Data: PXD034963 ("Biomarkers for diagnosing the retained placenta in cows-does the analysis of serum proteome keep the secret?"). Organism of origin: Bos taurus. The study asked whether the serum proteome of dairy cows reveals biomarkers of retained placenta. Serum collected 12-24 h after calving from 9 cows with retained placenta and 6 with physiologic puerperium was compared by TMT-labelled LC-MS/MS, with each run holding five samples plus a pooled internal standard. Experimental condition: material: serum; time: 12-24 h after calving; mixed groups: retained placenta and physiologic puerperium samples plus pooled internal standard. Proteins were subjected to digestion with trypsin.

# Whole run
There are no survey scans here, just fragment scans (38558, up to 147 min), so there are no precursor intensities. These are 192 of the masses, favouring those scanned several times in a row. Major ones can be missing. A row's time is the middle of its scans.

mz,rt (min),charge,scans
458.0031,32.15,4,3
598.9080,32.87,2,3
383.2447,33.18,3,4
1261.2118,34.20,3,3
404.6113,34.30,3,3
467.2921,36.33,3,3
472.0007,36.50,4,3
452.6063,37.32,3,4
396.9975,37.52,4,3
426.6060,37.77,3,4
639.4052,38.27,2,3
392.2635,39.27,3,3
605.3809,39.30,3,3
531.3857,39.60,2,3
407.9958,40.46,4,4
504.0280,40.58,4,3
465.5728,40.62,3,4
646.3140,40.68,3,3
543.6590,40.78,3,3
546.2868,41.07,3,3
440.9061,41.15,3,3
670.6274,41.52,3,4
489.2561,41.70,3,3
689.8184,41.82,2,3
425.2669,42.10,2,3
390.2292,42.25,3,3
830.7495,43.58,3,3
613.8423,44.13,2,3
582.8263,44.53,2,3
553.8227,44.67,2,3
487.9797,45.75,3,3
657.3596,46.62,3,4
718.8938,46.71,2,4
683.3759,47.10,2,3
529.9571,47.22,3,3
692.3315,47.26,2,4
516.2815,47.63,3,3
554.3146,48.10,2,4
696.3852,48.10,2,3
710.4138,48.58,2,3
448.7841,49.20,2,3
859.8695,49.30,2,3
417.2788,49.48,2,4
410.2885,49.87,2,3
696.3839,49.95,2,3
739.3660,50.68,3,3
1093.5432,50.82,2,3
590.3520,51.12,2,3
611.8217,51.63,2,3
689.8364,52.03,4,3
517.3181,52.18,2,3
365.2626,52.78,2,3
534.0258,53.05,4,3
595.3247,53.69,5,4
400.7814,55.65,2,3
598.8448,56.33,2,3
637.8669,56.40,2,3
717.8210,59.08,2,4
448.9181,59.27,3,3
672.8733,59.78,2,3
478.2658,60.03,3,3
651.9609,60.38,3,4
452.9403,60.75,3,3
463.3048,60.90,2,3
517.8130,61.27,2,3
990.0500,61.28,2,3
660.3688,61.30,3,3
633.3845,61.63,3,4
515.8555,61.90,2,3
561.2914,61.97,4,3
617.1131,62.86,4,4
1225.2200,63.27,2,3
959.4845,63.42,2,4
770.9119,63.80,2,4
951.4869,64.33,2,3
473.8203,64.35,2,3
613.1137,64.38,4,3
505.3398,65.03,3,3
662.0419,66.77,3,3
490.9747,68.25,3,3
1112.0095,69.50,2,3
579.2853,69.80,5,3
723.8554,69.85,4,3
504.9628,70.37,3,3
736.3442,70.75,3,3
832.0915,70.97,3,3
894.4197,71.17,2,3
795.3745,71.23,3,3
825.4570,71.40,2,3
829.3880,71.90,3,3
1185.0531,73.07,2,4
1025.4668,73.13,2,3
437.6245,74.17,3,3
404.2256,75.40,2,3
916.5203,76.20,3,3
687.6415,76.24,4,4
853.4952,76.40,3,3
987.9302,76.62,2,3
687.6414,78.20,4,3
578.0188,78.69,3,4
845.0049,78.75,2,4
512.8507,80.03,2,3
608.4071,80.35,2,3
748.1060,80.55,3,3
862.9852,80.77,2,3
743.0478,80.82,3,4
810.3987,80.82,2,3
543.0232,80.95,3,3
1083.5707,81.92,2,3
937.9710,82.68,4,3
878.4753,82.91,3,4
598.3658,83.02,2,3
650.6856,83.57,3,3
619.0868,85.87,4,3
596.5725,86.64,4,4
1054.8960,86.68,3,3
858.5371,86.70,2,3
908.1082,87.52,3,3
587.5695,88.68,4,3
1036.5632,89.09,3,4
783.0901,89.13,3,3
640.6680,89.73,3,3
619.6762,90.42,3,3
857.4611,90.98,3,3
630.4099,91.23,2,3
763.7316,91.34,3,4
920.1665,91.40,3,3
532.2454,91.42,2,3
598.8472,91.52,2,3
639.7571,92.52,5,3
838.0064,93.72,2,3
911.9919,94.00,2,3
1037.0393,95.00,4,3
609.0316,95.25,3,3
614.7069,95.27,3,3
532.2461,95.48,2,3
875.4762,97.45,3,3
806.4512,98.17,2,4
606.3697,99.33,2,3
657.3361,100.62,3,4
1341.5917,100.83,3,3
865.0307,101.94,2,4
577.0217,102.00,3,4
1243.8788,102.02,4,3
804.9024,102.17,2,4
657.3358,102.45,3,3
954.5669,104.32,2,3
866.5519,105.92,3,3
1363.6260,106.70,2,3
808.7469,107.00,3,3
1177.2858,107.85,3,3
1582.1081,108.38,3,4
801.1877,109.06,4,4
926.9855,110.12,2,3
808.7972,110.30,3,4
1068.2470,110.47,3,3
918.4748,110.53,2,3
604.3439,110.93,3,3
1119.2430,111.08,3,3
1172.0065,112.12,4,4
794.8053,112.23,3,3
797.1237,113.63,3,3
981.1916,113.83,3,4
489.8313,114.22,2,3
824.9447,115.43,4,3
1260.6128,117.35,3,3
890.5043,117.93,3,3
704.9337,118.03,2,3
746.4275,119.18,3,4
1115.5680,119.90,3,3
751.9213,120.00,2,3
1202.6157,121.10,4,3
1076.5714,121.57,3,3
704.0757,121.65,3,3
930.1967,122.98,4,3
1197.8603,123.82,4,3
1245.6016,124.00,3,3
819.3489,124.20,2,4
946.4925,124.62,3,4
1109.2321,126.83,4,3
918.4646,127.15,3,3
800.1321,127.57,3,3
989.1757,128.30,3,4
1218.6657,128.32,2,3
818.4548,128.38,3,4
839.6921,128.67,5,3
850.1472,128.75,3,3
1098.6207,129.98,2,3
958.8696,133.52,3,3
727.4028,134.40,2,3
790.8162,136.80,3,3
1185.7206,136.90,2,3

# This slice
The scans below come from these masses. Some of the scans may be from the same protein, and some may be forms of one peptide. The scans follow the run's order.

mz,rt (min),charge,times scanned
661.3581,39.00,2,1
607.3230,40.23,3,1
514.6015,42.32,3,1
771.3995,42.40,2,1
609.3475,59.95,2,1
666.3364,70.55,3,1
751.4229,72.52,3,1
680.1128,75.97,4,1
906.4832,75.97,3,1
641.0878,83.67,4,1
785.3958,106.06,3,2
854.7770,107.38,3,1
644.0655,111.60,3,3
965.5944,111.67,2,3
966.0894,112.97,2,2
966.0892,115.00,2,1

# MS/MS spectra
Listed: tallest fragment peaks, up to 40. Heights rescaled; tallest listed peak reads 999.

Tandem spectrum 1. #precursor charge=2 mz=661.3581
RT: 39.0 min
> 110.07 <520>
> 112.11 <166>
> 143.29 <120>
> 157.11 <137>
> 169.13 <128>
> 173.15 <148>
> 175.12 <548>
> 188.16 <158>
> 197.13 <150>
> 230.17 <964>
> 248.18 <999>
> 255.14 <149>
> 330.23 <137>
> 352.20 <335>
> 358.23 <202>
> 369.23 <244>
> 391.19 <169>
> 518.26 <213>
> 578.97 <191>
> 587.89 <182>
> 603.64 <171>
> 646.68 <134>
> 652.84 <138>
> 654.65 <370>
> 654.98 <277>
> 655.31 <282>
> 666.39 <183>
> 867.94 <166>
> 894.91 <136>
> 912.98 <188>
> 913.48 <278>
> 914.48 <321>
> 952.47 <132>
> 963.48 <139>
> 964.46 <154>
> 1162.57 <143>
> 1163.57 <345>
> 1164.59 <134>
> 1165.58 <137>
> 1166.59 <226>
Peak assignments: y1 +R 175.12 | y3 +PP 369.23 | y6 +PSL 666.39 | y8 +C[Carbamidomethyl]H 963.48 | b1 +[TMT6plex]-Q 358.23 | b2 +C[Carbamidomethyl] 518.26 | b3 +H 655.31 | y1-H2O 157.11 | y2-NH3 255.14 | y3-NH3 352.20 | a1 330.23 | H immonium 110.07 | cleaved tag 230.17
Best match: [TMT6plex]-QC[Carbamidomethyl]HPSLPPR via the M+1 peak
Chance of being right: 98%
Protein: Primary amine oxidase, liver isozyme (Q29437)

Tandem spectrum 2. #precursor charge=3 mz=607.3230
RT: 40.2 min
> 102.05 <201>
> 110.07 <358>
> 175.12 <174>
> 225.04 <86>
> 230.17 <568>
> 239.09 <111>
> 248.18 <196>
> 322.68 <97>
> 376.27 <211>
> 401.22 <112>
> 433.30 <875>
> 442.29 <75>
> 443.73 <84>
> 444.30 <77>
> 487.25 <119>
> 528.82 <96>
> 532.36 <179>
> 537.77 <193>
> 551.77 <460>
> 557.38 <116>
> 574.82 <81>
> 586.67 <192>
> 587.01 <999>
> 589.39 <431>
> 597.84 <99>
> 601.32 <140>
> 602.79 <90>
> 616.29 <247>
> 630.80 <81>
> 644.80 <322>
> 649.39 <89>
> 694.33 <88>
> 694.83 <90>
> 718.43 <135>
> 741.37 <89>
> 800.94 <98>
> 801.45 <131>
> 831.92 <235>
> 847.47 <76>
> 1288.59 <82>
Peak assignments: y1 +K[TMT6plex] 376.27 | y2 +G 433.30 | y3 +V 532.36 | y4 +G 589.39 | y5 +E 718.43 | y6 +E 847.47 | b3²⁺ +[TMT6plex]-REE 322.68 | b7²⁺ 443.73 | b8²⁺ +S 487.25 | b9²⁺ +E 551.77 | b10²⁺ +E 616.29 | b11 +G 1288.59 | b11²⁺ 644.80 | b12²⁺ +V 694.33 | b5-NH3 741.37 | parent-H2O³⁺ 601.32 | E immonium 102.05 | cleaved tag 230.17 | b12²⁺ iso1 694.83
Best match: [TMT6plex]-REEGGAGSEEGVGK[TMT6plex]
Chance of being right: 99%
Protein: a variant or close relative of Primary amine oxidase, liver isozyme (Q29437)

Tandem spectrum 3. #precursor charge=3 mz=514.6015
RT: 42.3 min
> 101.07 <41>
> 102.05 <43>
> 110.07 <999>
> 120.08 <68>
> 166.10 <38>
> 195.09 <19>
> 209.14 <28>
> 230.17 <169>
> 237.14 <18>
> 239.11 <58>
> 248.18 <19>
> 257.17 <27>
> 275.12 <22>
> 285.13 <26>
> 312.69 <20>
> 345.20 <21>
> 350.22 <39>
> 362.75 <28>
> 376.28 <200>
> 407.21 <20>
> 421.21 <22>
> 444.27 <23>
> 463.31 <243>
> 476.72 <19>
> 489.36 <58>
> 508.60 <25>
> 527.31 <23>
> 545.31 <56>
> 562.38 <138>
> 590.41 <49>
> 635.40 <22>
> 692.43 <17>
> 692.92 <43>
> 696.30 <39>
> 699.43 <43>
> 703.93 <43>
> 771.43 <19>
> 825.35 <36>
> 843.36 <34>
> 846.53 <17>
Peak assignments: y1 +K[TMT6plex] 376.28 | y2 +S 463.31 | y3 +V 562.38 | y4 +H 699.43 | y4²⁺ 350.22 | b2 +HT 239.11 | b6 696.30 | b7 +F 843.36 | b5-H2O²⁺ 275.12 | b7-H2O 825.35 | parent-H2O³⁺ 508.60 | HV-CO internal 209.14 | HV internal 237.14 | FH internal 285.13 | Q immonium 101.07 | E immonium 102.05 | H immonium 110.07 | F immonium 120.08 | cleaved tag 230.17
Best match: HTEQAEFHVSK[TMT6plex]
Chance of being right: 99%
Protein: Serpin A3-5 (SERPINA3-5, A2I7N1)

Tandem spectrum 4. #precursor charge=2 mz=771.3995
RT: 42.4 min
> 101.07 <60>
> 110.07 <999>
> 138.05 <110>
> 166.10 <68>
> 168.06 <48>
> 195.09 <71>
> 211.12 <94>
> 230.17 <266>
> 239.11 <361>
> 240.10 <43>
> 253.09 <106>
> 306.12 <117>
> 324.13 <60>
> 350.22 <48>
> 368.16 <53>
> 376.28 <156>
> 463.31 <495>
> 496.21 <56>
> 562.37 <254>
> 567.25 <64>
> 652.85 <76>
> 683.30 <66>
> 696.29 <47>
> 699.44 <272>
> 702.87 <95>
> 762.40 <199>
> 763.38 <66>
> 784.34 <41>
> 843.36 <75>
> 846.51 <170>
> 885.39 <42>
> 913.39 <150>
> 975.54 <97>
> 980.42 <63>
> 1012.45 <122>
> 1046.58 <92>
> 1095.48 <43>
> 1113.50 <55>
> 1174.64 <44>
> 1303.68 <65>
The same neutral mass as scan 3, at another charge and at about the same time. The peaks in common include that scan's b2, b6, b7, y1, y2, y3 and y4.
Peak assignments: y1 +K[TMT6plex] 376.28 | y2 +S 463.31 | y3 +V 562.37 | y4 +H 699.44 | y5 +F 846.51 | y6 +E 975.54 | y7 +A 1046.58 | y8 +Q 1174.64 | y9 +E 1303.68 | y10²⁺ +T 702.87 | b2 +HT 239.11 | b3 +E 368.16 | b4 +Q 496.21 | b5 +A 567.25 | b6 +E 696.29 | b7 +F 843.36 | b8 +H 980.42 | a2 211.12 | parent-H2O²⁺ 762.40 | Q immonium 101.07 | H immonium 110.07 | cleaved tag 230.17
Best match: HTEQAEFHVSK[TMT6plex]
Chance of being right: 99%
Protein: Serpin A3-5 (SERPINA3-5, A2I7N1)

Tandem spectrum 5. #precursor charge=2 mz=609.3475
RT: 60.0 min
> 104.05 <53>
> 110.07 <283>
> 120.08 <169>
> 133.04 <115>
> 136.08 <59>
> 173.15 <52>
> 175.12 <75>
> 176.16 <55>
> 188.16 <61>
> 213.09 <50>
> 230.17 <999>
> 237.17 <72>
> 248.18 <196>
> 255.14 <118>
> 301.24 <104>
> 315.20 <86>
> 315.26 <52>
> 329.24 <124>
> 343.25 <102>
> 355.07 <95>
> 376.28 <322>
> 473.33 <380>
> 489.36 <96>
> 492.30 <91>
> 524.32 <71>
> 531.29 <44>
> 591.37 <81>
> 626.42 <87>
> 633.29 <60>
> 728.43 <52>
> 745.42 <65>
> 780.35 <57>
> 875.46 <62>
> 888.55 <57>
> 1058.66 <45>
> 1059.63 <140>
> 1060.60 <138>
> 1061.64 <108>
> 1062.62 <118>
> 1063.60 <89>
Peak assignments: y1 +R 175.12 | b1 +[TMT6plex]-L 343.25 | y2-NH3 255.14 | a1 315.26 | M immonium 104.05 | cleaved tag 230.17
Best match: [TMT6plex]-LVTMNSAPR
Chance of being right: 90%
Protein: a variant or close relative of Primary amine oxidase, liver isozyme (Q29437)

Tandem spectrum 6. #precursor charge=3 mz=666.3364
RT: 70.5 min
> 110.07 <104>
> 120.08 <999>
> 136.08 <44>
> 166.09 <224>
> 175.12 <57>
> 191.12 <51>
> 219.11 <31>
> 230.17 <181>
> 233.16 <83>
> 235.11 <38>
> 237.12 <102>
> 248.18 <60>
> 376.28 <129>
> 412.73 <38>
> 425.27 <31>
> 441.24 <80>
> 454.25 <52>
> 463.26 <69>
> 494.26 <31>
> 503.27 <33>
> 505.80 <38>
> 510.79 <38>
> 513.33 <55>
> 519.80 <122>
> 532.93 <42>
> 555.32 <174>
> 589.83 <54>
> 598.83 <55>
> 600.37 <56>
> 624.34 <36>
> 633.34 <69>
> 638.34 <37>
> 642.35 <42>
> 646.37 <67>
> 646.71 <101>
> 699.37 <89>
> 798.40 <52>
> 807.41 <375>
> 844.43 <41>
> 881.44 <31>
Peak assignments: y1 +F 166.09 | y2 +A 237.12 | b3 +[TMT6plex]-RVD 600.37 | b5²⁺ +SH 412.73 | b6²⁺ +T 463.26 | b7²⁺ +L 519.80 | b8²⁺ +A 555.32 | b9²⁺ +S 598.83 | b10²⁺ +S 642.35 | b11²⁺ +N 699.37 | b13²⁺ +TD 807.41 | y2-H2O 219.11 | b6-H2O²⁺ 454.25 | b7-H2O²⁺ 510.79 | b9-H2O²⁺ 589.83 | b10-H2O²⁺ 633.34 | b13-H2O²⁺ 798.40 | H immonium 110.07 | F immonium 120.08 | cleaved tag 230.17
Best match: [TMT6plex]-RVDSHTLASSNTDFAF
Chance of being right: 99%
Protein: Serpin A3-5 (SERPINA3-5, A2I7N1)

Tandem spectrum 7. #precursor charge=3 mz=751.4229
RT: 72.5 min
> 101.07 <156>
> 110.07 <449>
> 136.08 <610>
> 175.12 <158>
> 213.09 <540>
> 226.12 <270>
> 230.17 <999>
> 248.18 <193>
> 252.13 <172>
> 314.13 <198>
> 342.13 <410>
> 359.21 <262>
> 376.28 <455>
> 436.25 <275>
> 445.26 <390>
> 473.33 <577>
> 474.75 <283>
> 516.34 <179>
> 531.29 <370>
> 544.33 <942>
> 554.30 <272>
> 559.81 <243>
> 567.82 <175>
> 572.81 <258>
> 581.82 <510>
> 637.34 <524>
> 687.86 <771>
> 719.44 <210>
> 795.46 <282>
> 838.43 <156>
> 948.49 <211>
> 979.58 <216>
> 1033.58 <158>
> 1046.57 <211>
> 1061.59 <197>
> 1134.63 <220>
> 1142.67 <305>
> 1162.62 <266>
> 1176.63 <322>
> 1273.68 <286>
Peak assignments: y1 +R 175.12 | y5 554.30 | y7 +FH 838.43 | y10 +PLQ 1176.63 | y11 +P 1273.68 | y11²⁺ 637.34 | b2 +[TMT6plex]-SQ 445.26 | b3 +V 544.33 | b6 +PPG 795.46 | b8 +LA 979.58 | a3 516.34 | PPG internal 252.13 | PPLQ internal 436.25 | Q immonium 101.07 | H immonium 110.07 | cleaved tag 230.17
Best match: [TMT6plex]-SQVPPGLAPPLQFHPQGPR
Chance of being right: 90%
Protein: a variant or close relative of Primary amine oxidase, liver isozyme (Q29437)

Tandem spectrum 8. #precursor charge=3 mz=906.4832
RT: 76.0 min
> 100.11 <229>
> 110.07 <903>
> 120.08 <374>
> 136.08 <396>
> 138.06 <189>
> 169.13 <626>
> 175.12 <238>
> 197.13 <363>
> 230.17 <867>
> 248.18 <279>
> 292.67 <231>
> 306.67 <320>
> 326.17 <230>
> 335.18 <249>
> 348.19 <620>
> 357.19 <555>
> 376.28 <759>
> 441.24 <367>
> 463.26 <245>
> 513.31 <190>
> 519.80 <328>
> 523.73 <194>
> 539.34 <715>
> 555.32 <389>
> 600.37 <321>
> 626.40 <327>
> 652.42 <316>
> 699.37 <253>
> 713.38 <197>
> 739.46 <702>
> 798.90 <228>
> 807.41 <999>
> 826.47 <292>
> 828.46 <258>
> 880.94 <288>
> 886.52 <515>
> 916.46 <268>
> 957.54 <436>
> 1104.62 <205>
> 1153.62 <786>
Compared with scan 6, the neutral mass is about 720.44 Da heavier. Shared peaks include scan 6's b3, b6²⁺, b7²⁺, b8²⁺, b11²⁺ and b13²⁺. Shifted by that mass: that scan's y1 to 886.52 (y5 here).
Peak assignments: y1 +K[TMT6plex] 376.28 | y2 +Y 539.34 | y3 +L 652.42 | y4 +S 739.46 | y5 +F 886.52 | y7 +FA 1104.62 | b3 +[TMT6plex]-RVD 600.37 | b6²⁺ +SHT 463.26 | b7²⁺ +L 519.80 | b8²⁺ +A 555.32 | b11²⁺ +SSN 699.37 | b13²⁺ +TD 807.41 | b14²⁺ +F 880.94 | b15²⁺ +A 916.46 | b13-NH3²⁺ 798.90 | H immonium 110.07 | F immonium 120.08 | Y immonium 136.08 | cleaved tag 230.17
Best match: [TMT6plex]-RVDSHTLASSNTDFAFSLYK[TMT6plex]
Chance of being right: 99%
Protein: Serpin A3-5 (SERPINA3-5, A2I7N1)

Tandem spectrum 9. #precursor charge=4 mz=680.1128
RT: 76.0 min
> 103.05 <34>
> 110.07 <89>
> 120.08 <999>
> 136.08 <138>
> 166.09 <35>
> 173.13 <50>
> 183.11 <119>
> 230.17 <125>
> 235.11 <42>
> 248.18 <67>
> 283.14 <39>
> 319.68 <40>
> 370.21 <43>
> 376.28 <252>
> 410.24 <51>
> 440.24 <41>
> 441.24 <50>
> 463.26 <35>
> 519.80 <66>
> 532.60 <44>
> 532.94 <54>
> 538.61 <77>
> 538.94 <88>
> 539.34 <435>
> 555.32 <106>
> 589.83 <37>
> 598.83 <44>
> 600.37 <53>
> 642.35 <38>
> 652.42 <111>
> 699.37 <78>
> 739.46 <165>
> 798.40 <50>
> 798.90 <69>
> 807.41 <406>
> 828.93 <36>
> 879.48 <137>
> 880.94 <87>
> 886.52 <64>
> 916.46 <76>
The same neutral mass as scan 8, in a different charge state and at about the same time. Shared peaks include scan 8's b13²⁺, b14²⁺, b15²⁺, y1, y2, y3, y4 and y5.
Peak assignments: y1 +K[TMT6plex] 376.28 | y2 +Y 539.34 | y3 +L 652.42 | y4 +S 739.46 | y5 +F 886.52 | b3 +[TMT6plex]-RVD 600.37 | b6²⁺ +SHT 463.26 | b7²⁺ +L 519.80 | b8²⁺ +A 555.32 | b9²⁺ +S 598.83 | b10²⁺ +S 642.35 | b11²⁺ +N 699.37 | b13²⁺ +TD 807.41 | b13³⁺ 538.61 | b14²⁺ +F 880.94 | b15²⁺ +A 916.46 | b9-H2O²⁺ 589.83 | b13-H2O²⁺ 798.40 | b13-NH3²⁺ 798.90 | FS internal 235.11 | H immonium 110.07 | F immonium 120.08 | Y immonium 136.08 | cleaved tag 230.17 | b13³⁺ iso1 538.94
Best match: [TMT6plex]-RVDSHTLASSNTDFAFSLYK[TMT6plex]
Chance of being right: 99%
Protein: Serpin A3-5 (SERPINA3-5, A2I7N1)

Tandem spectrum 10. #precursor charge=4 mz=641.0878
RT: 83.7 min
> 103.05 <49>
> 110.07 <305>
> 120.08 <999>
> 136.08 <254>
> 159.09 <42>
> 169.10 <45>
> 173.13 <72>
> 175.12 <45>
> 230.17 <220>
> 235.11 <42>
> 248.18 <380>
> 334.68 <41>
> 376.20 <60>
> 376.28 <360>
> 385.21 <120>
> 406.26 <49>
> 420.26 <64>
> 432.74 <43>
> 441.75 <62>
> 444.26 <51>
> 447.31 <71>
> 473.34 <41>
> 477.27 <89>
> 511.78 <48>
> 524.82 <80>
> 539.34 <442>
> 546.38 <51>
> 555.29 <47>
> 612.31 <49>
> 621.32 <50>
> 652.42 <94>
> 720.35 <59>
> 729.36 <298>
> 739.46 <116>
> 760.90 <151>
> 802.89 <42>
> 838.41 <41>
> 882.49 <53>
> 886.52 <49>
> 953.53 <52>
Compared with scan 9, the neutral mass is about 156.10 Da lighter. The peaks in common include that scan's y1, y2, y3, y4 and y5. Shifted by that mass, divided by the ion's charge: scan 9's b3 to 444.26 (b2 here), b6²⁺ to 385.21 (b5²⁺ here), b7²⁺ to 441.75 (b6²⁺ here), b8²⁺ to 477.27 (b7²⁺ here), b11²⁺ to 621.32 (b10²⁺ here).
Peak assignments: y1 +K[TMT6plex] 376.28 | y2 +Y 539.34 | y3 +L 652.42 | y4 +S 739.46 | y5 +F 886.52 | b2 +[TMT6plex]-VD 444.26 | b4²⁺ +SH 334.68 | b5²⁺ +T 385.21 | b6 +L 882.49 | b6²⁺ 441.75 | b7 +A 953.53 | b7²⁺ 477.27 | b10²⁺ +SSN 621.32 | b12²⁺ +TD 729.36 | b13²⁺ +F 802.89 | b14²⁺ +A 838.41 | b5-H2O²⁺ 376.20 | b6-H2O²⁺ 432.74 | b8-H2O²⁺ 511.78 | b9-H2O²⁺ 555.29 | b10-H2O²⁺ 612.31 | b12-H2O²⁺ 720.35 | FS internal 235.11 | H immonium 110.07 | F immonium 120.08 | Y immonium 136.08 | cleaved tag 230.17
Best match: [TMT6plex]-VDSHTLASSNTDFAFSLYK[TMT6plex]
Chance of being right: 99%
Protein: Serpin A3-5 (SERPINA3-5, A2I7N1)

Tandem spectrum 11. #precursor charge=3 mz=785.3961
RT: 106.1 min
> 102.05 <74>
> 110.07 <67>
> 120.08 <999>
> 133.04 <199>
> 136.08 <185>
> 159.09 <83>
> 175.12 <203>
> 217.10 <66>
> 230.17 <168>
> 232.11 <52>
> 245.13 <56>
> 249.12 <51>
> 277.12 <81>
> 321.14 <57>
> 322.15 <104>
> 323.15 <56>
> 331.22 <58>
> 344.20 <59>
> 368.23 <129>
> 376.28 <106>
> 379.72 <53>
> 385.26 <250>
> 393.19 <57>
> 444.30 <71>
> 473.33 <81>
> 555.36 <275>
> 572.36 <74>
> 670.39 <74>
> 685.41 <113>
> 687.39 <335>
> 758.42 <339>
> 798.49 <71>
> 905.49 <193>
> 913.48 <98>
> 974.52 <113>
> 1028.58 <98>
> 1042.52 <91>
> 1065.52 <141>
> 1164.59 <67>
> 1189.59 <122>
Peak assignments: y1 +R 175.12 | y3 +PL 385.26 | y5 +GL 555.36 | y6 +N[Deamidated] 670.39 | y8 +EN 913.48 | y9 +E 1042.52 | y10 +F 1189.59 | b1 +[TMT6plex]-T 331.22 | b2 +L 444.30 | b3 +Q 572.36 | b4 +D 687.39 | b5 +A 758.42 | b6 +F 905.49 | b7 +C[Carbamidomethyl] 1065.52 | b8 +V 1164.59 | y3-NH3 368.23 | FE-CO internal 249.12 | FE internal 277.12 | E immonium 102.05 | F immonium 120.08 | C(cam) immonium 133.04 | cleaved tag 230.17
Best match: [TMT6plex]-TLQDAFC[Carbamidomethyl]VFEENN[Deamidated]GLPLR via the M+1 peak
Chance of being right: 90%
Protein: a variant or close relative of Primary amine oxidase, liver isozyme (Q29437)

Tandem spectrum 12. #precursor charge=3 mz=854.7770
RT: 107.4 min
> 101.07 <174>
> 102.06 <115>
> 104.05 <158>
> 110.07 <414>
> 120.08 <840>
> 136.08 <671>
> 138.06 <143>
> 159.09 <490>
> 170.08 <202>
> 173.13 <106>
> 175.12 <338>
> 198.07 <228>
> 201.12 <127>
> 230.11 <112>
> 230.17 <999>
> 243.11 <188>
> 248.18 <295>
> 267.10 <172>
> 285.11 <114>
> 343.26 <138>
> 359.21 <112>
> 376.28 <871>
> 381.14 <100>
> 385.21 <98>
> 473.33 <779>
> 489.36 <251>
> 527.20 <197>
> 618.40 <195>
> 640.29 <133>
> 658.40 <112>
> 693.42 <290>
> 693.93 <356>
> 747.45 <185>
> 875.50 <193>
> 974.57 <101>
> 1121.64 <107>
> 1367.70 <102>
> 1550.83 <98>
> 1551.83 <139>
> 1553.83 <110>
Peak assignments: y1 +K[TMT6plex] 376.28 | b5²⁺ 385.21 | H immonium 110.07 | F immonium 120.08 | Y immonium 136.08 | cleaved tag 230.17
Best match: [TMT6plex]-VDSHTLASSN[Deamidated]TDFAFSLYK[TMT6plex]
Chance of being right: 30%
Alternative assignments: [TMT6plex]-VDSHTLASSNTDFAFSLYK[TMT6plex] via the M+1 peak (5%)
Protein: Serpin A3-5 (SERPINA3-5, A2I7N1), if the peptide is right

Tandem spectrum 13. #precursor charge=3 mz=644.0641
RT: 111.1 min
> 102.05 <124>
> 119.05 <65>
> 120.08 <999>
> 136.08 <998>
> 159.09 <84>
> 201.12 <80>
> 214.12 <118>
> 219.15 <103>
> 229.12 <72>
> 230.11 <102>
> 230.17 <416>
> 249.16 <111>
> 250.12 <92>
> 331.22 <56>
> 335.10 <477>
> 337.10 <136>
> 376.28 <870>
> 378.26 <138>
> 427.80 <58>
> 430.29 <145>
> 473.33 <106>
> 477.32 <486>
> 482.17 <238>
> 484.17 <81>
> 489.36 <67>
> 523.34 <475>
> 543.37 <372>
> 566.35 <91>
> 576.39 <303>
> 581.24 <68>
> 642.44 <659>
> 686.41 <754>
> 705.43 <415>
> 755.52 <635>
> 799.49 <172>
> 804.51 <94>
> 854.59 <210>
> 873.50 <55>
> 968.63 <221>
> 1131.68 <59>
Peak assignments: y1 +K[TMT6plex] 376.28 | y2 +F 523.34 | y3 +Y 686.41 | y4 +I 799.49 | b1 +[TMT6plex]-T 331.22 | b2 +V 430.29 | b3 +L 543.37 | b4 +V 642.44 | b5 +L 755.52 | b6 +V 854.59 | b7 +N 968.63 | VN internal 214.12 | F immonium 120.08 | Y immonium 136.08 | cleaved tag 230.17
Best match: [TMT6plex]-TVLVLVNYIYFK[TMT6plex]
Chance of being right: 99%
Protein: Serpin A3-5 (SERPINA3-5, A2I7N1)

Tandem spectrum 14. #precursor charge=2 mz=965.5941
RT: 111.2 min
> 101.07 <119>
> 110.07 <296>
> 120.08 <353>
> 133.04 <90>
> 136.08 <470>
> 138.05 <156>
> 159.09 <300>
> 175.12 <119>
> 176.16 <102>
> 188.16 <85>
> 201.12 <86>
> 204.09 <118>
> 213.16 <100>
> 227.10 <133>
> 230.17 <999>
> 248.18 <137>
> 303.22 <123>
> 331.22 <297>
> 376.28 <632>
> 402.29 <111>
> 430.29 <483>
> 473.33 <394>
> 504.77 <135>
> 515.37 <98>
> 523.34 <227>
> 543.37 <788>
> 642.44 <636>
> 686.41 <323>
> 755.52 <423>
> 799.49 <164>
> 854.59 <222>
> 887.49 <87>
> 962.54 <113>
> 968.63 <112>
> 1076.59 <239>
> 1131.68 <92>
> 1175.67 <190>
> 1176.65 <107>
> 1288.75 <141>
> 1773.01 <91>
Same neutral mass as scan 13, at another charge and at about the same time. Recurring here: that scan's b4, b5, b6, b7, y1, y2, y3 and y4.
Peak assignments: y1 +K[TMT6plex] 376.28 | y2 +F 523.34 | y3 +Y 686.41 | y4 +I 799.49 | y6 +NY 1076.59 | y7 +V 1175.67 | y8 +L 1288.75 | b1 +[TMT6plex]-T 331.22 | b2 +V 430.29 | b3 +L 543.37 | b4 +V 642.44 | b5 +L 755.52 | b6 +V 854.59 | b7 +N 968.63 | a1 303.22 | a2 402.29 | a3 515.37 | VL internal 213.16 | F immonium 120.08 | Y immonium 136.08 | cleaved tag 230.17
Best match: [TMT6plex]-TVLVLVNYIYFK[TMT6plex]
Chance of being right: 99%
Protein: Serpin A3-5 (SERPINA3-5, A2I7N1)

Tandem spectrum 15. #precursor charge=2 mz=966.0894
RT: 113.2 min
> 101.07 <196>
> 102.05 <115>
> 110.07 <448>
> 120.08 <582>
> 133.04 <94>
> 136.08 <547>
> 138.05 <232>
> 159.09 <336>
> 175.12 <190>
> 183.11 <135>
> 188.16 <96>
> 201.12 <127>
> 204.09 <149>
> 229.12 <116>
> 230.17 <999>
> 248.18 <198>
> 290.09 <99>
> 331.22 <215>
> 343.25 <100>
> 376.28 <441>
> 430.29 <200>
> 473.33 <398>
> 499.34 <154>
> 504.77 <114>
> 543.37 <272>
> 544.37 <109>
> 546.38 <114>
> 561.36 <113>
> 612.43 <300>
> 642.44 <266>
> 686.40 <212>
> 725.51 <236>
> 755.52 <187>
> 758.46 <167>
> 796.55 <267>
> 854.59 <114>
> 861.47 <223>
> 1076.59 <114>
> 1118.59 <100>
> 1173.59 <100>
Peak assignments: y1 +K[TMT6plex] 376.28 | y3 +YF 686.40 | y6 +NYI 1076.59 | b1 +[TMT6plex]-T 331.22 | b2 +V 430.29 | b3 +L 543.37 | b4 +V 642.44 | b5 +L 755.52 | b6 +V 854.59 | F immonium 120.08 | Y immonium 136.08 | cleaved tag 230.17
Best match: [TMT6plex]-TVLVLVNYIYFK[TMT6plex] via the M+1 peak
Chance of being right: 75%
Alternative assignments: [TMT6plex]-TVLVLVN[Deamidated]YIYFK[TMT6plex] (10%)
Protein: Serpin A3-5 (SERPINA3-5, A2I7N1)

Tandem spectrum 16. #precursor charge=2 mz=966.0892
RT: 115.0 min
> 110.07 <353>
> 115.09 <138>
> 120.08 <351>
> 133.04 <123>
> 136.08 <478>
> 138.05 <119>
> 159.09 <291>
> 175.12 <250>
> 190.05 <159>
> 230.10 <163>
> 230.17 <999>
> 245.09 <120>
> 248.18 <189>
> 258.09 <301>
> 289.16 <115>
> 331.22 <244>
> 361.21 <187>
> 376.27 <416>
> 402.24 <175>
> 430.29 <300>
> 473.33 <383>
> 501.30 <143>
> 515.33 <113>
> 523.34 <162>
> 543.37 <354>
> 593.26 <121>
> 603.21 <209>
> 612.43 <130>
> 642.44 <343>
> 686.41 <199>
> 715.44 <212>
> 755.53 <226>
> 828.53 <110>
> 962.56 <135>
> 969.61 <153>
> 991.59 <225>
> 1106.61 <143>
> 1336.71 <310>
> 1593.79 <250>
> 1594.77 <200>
Against scan 14, the neutral mass is about 0.99 Da heavier. The peaks in common include that scan's b1, b2, b3, b4, b5, y1, y2 and y3. Moved by the same mass: that scan's b7 to 969.61.
Peak assignments: y1 +K[TMT6plex] 376.27 | y2 +F 523.34 | y3 +Y 686.41 | y5 +YI 962.56 | b1 +[TMT6plex]-T 331.22 | b2 +V 430.29 | b3 +L 543.37 | b4 +V 642.44 | b5 +L 755.53 | b7 +VN[Deamidated] 969.61 | F immonium 120.08 | Y immonium 136.08 | cleaved tag 230.17
Best match: [TMT6plex]-TVLVLVN[Deamidated]YIYFK[TMT6plex]
Chance of being right: 98%
Protein: Serpin A3-5 (SERPINA3-5, A2I7N1)

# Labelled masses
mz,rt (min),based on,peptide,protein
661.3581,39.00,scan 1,[TMT6plex]-QC[Carbamidomethyl]HPSLPPR via the M+1 peak,"Primary amine oxidase, liver isozyme (Q29437)"
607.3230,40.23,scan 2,[TMT6plex]-REEGGAGSEEGVGK[TMT6plex],"a variant or close relative of Primary amine oxidase, liver isozyme (Q29437)"
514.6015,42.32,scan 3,HTEQAEFHVSK[TMT6plex],SERPINA3-5
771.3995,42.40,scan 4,HTEQAEFHVSK[TMT6plex],SERPINA3-5
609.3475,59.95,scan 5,[TMT6plex]-LVTMNSAPR,"a variant or close relative of Primary amine oxidase, liver isozyme (Q29437)"
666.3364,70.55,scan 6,[TMT6plex]-RVDSHTLASSNTDFAF,SERPINA3-5
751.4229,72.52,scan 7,[TMT6plex]-SQVPPGLAPPLQFHPQGPR,"a variant or close relative of Primary amine oxidase, liver isozyme (Q29437)"
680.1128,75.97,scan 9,[TMT6plex]-RVDSHTLASSNTDFAFSLYK[TMT6plex],SERPINA3-5
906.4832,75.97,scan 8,[TMT6plex]-RVDSHTLASSNTDFAFSLYK[TMT6plex],SERPINA3-5
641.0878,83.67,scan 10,[TMT6plex]-VDSHTLASSNTDFAFSLYK[TMT6plex],SERPINA3-5
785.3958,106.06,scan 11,[TMT6plex]-TLQDAFC[Carbamidomethyl]VFEENN[Deamidated]GLPLR via the M+1 peak,"a variant or close relative of Primary amine oxidase, liver isozyme (Q29437)"
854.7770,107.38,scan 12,[TMT6plex]-VDSHTLASSN[Deamidated]TDFAFSLYK[TMT6plex] (only a guess),"SERPINA3-5, if the peptide is right"
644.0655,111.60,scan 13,[TMT6plex]-TVLVLVNYIYFK[TMT6plex],SERPINA3-5
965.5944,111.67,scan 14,[TMT6plex]-TVLVLVNYIYFK[TMT6plex],SERPINA3-5
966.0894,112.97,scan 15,[TMT6plex]-TVLVLVNYIYFK[TMT6plex] via the M+1 peak (uncertain),SERPINA3-5
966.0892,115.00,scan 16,[TMT6plex]-TVLVLVN[Deamidated]YIYFK[TMT6plex],SERPINA3-5

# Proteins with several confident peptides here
- Scans 1, 2, 5, 7 and 11: 5 peptides of Primary amine oxidase, liver isozyme (Q29437) or of its close relatives.
- Scans 3, 4, 6, 8, 9, 10, 13, 14, 15 and 16: 5 peptides of Serpin A3-5 (SERPINA3-5, A2I7N1). These scans cover residues 37-56, 197-208 and 219-229 of its 411 residues. Scan 12 may belong here too.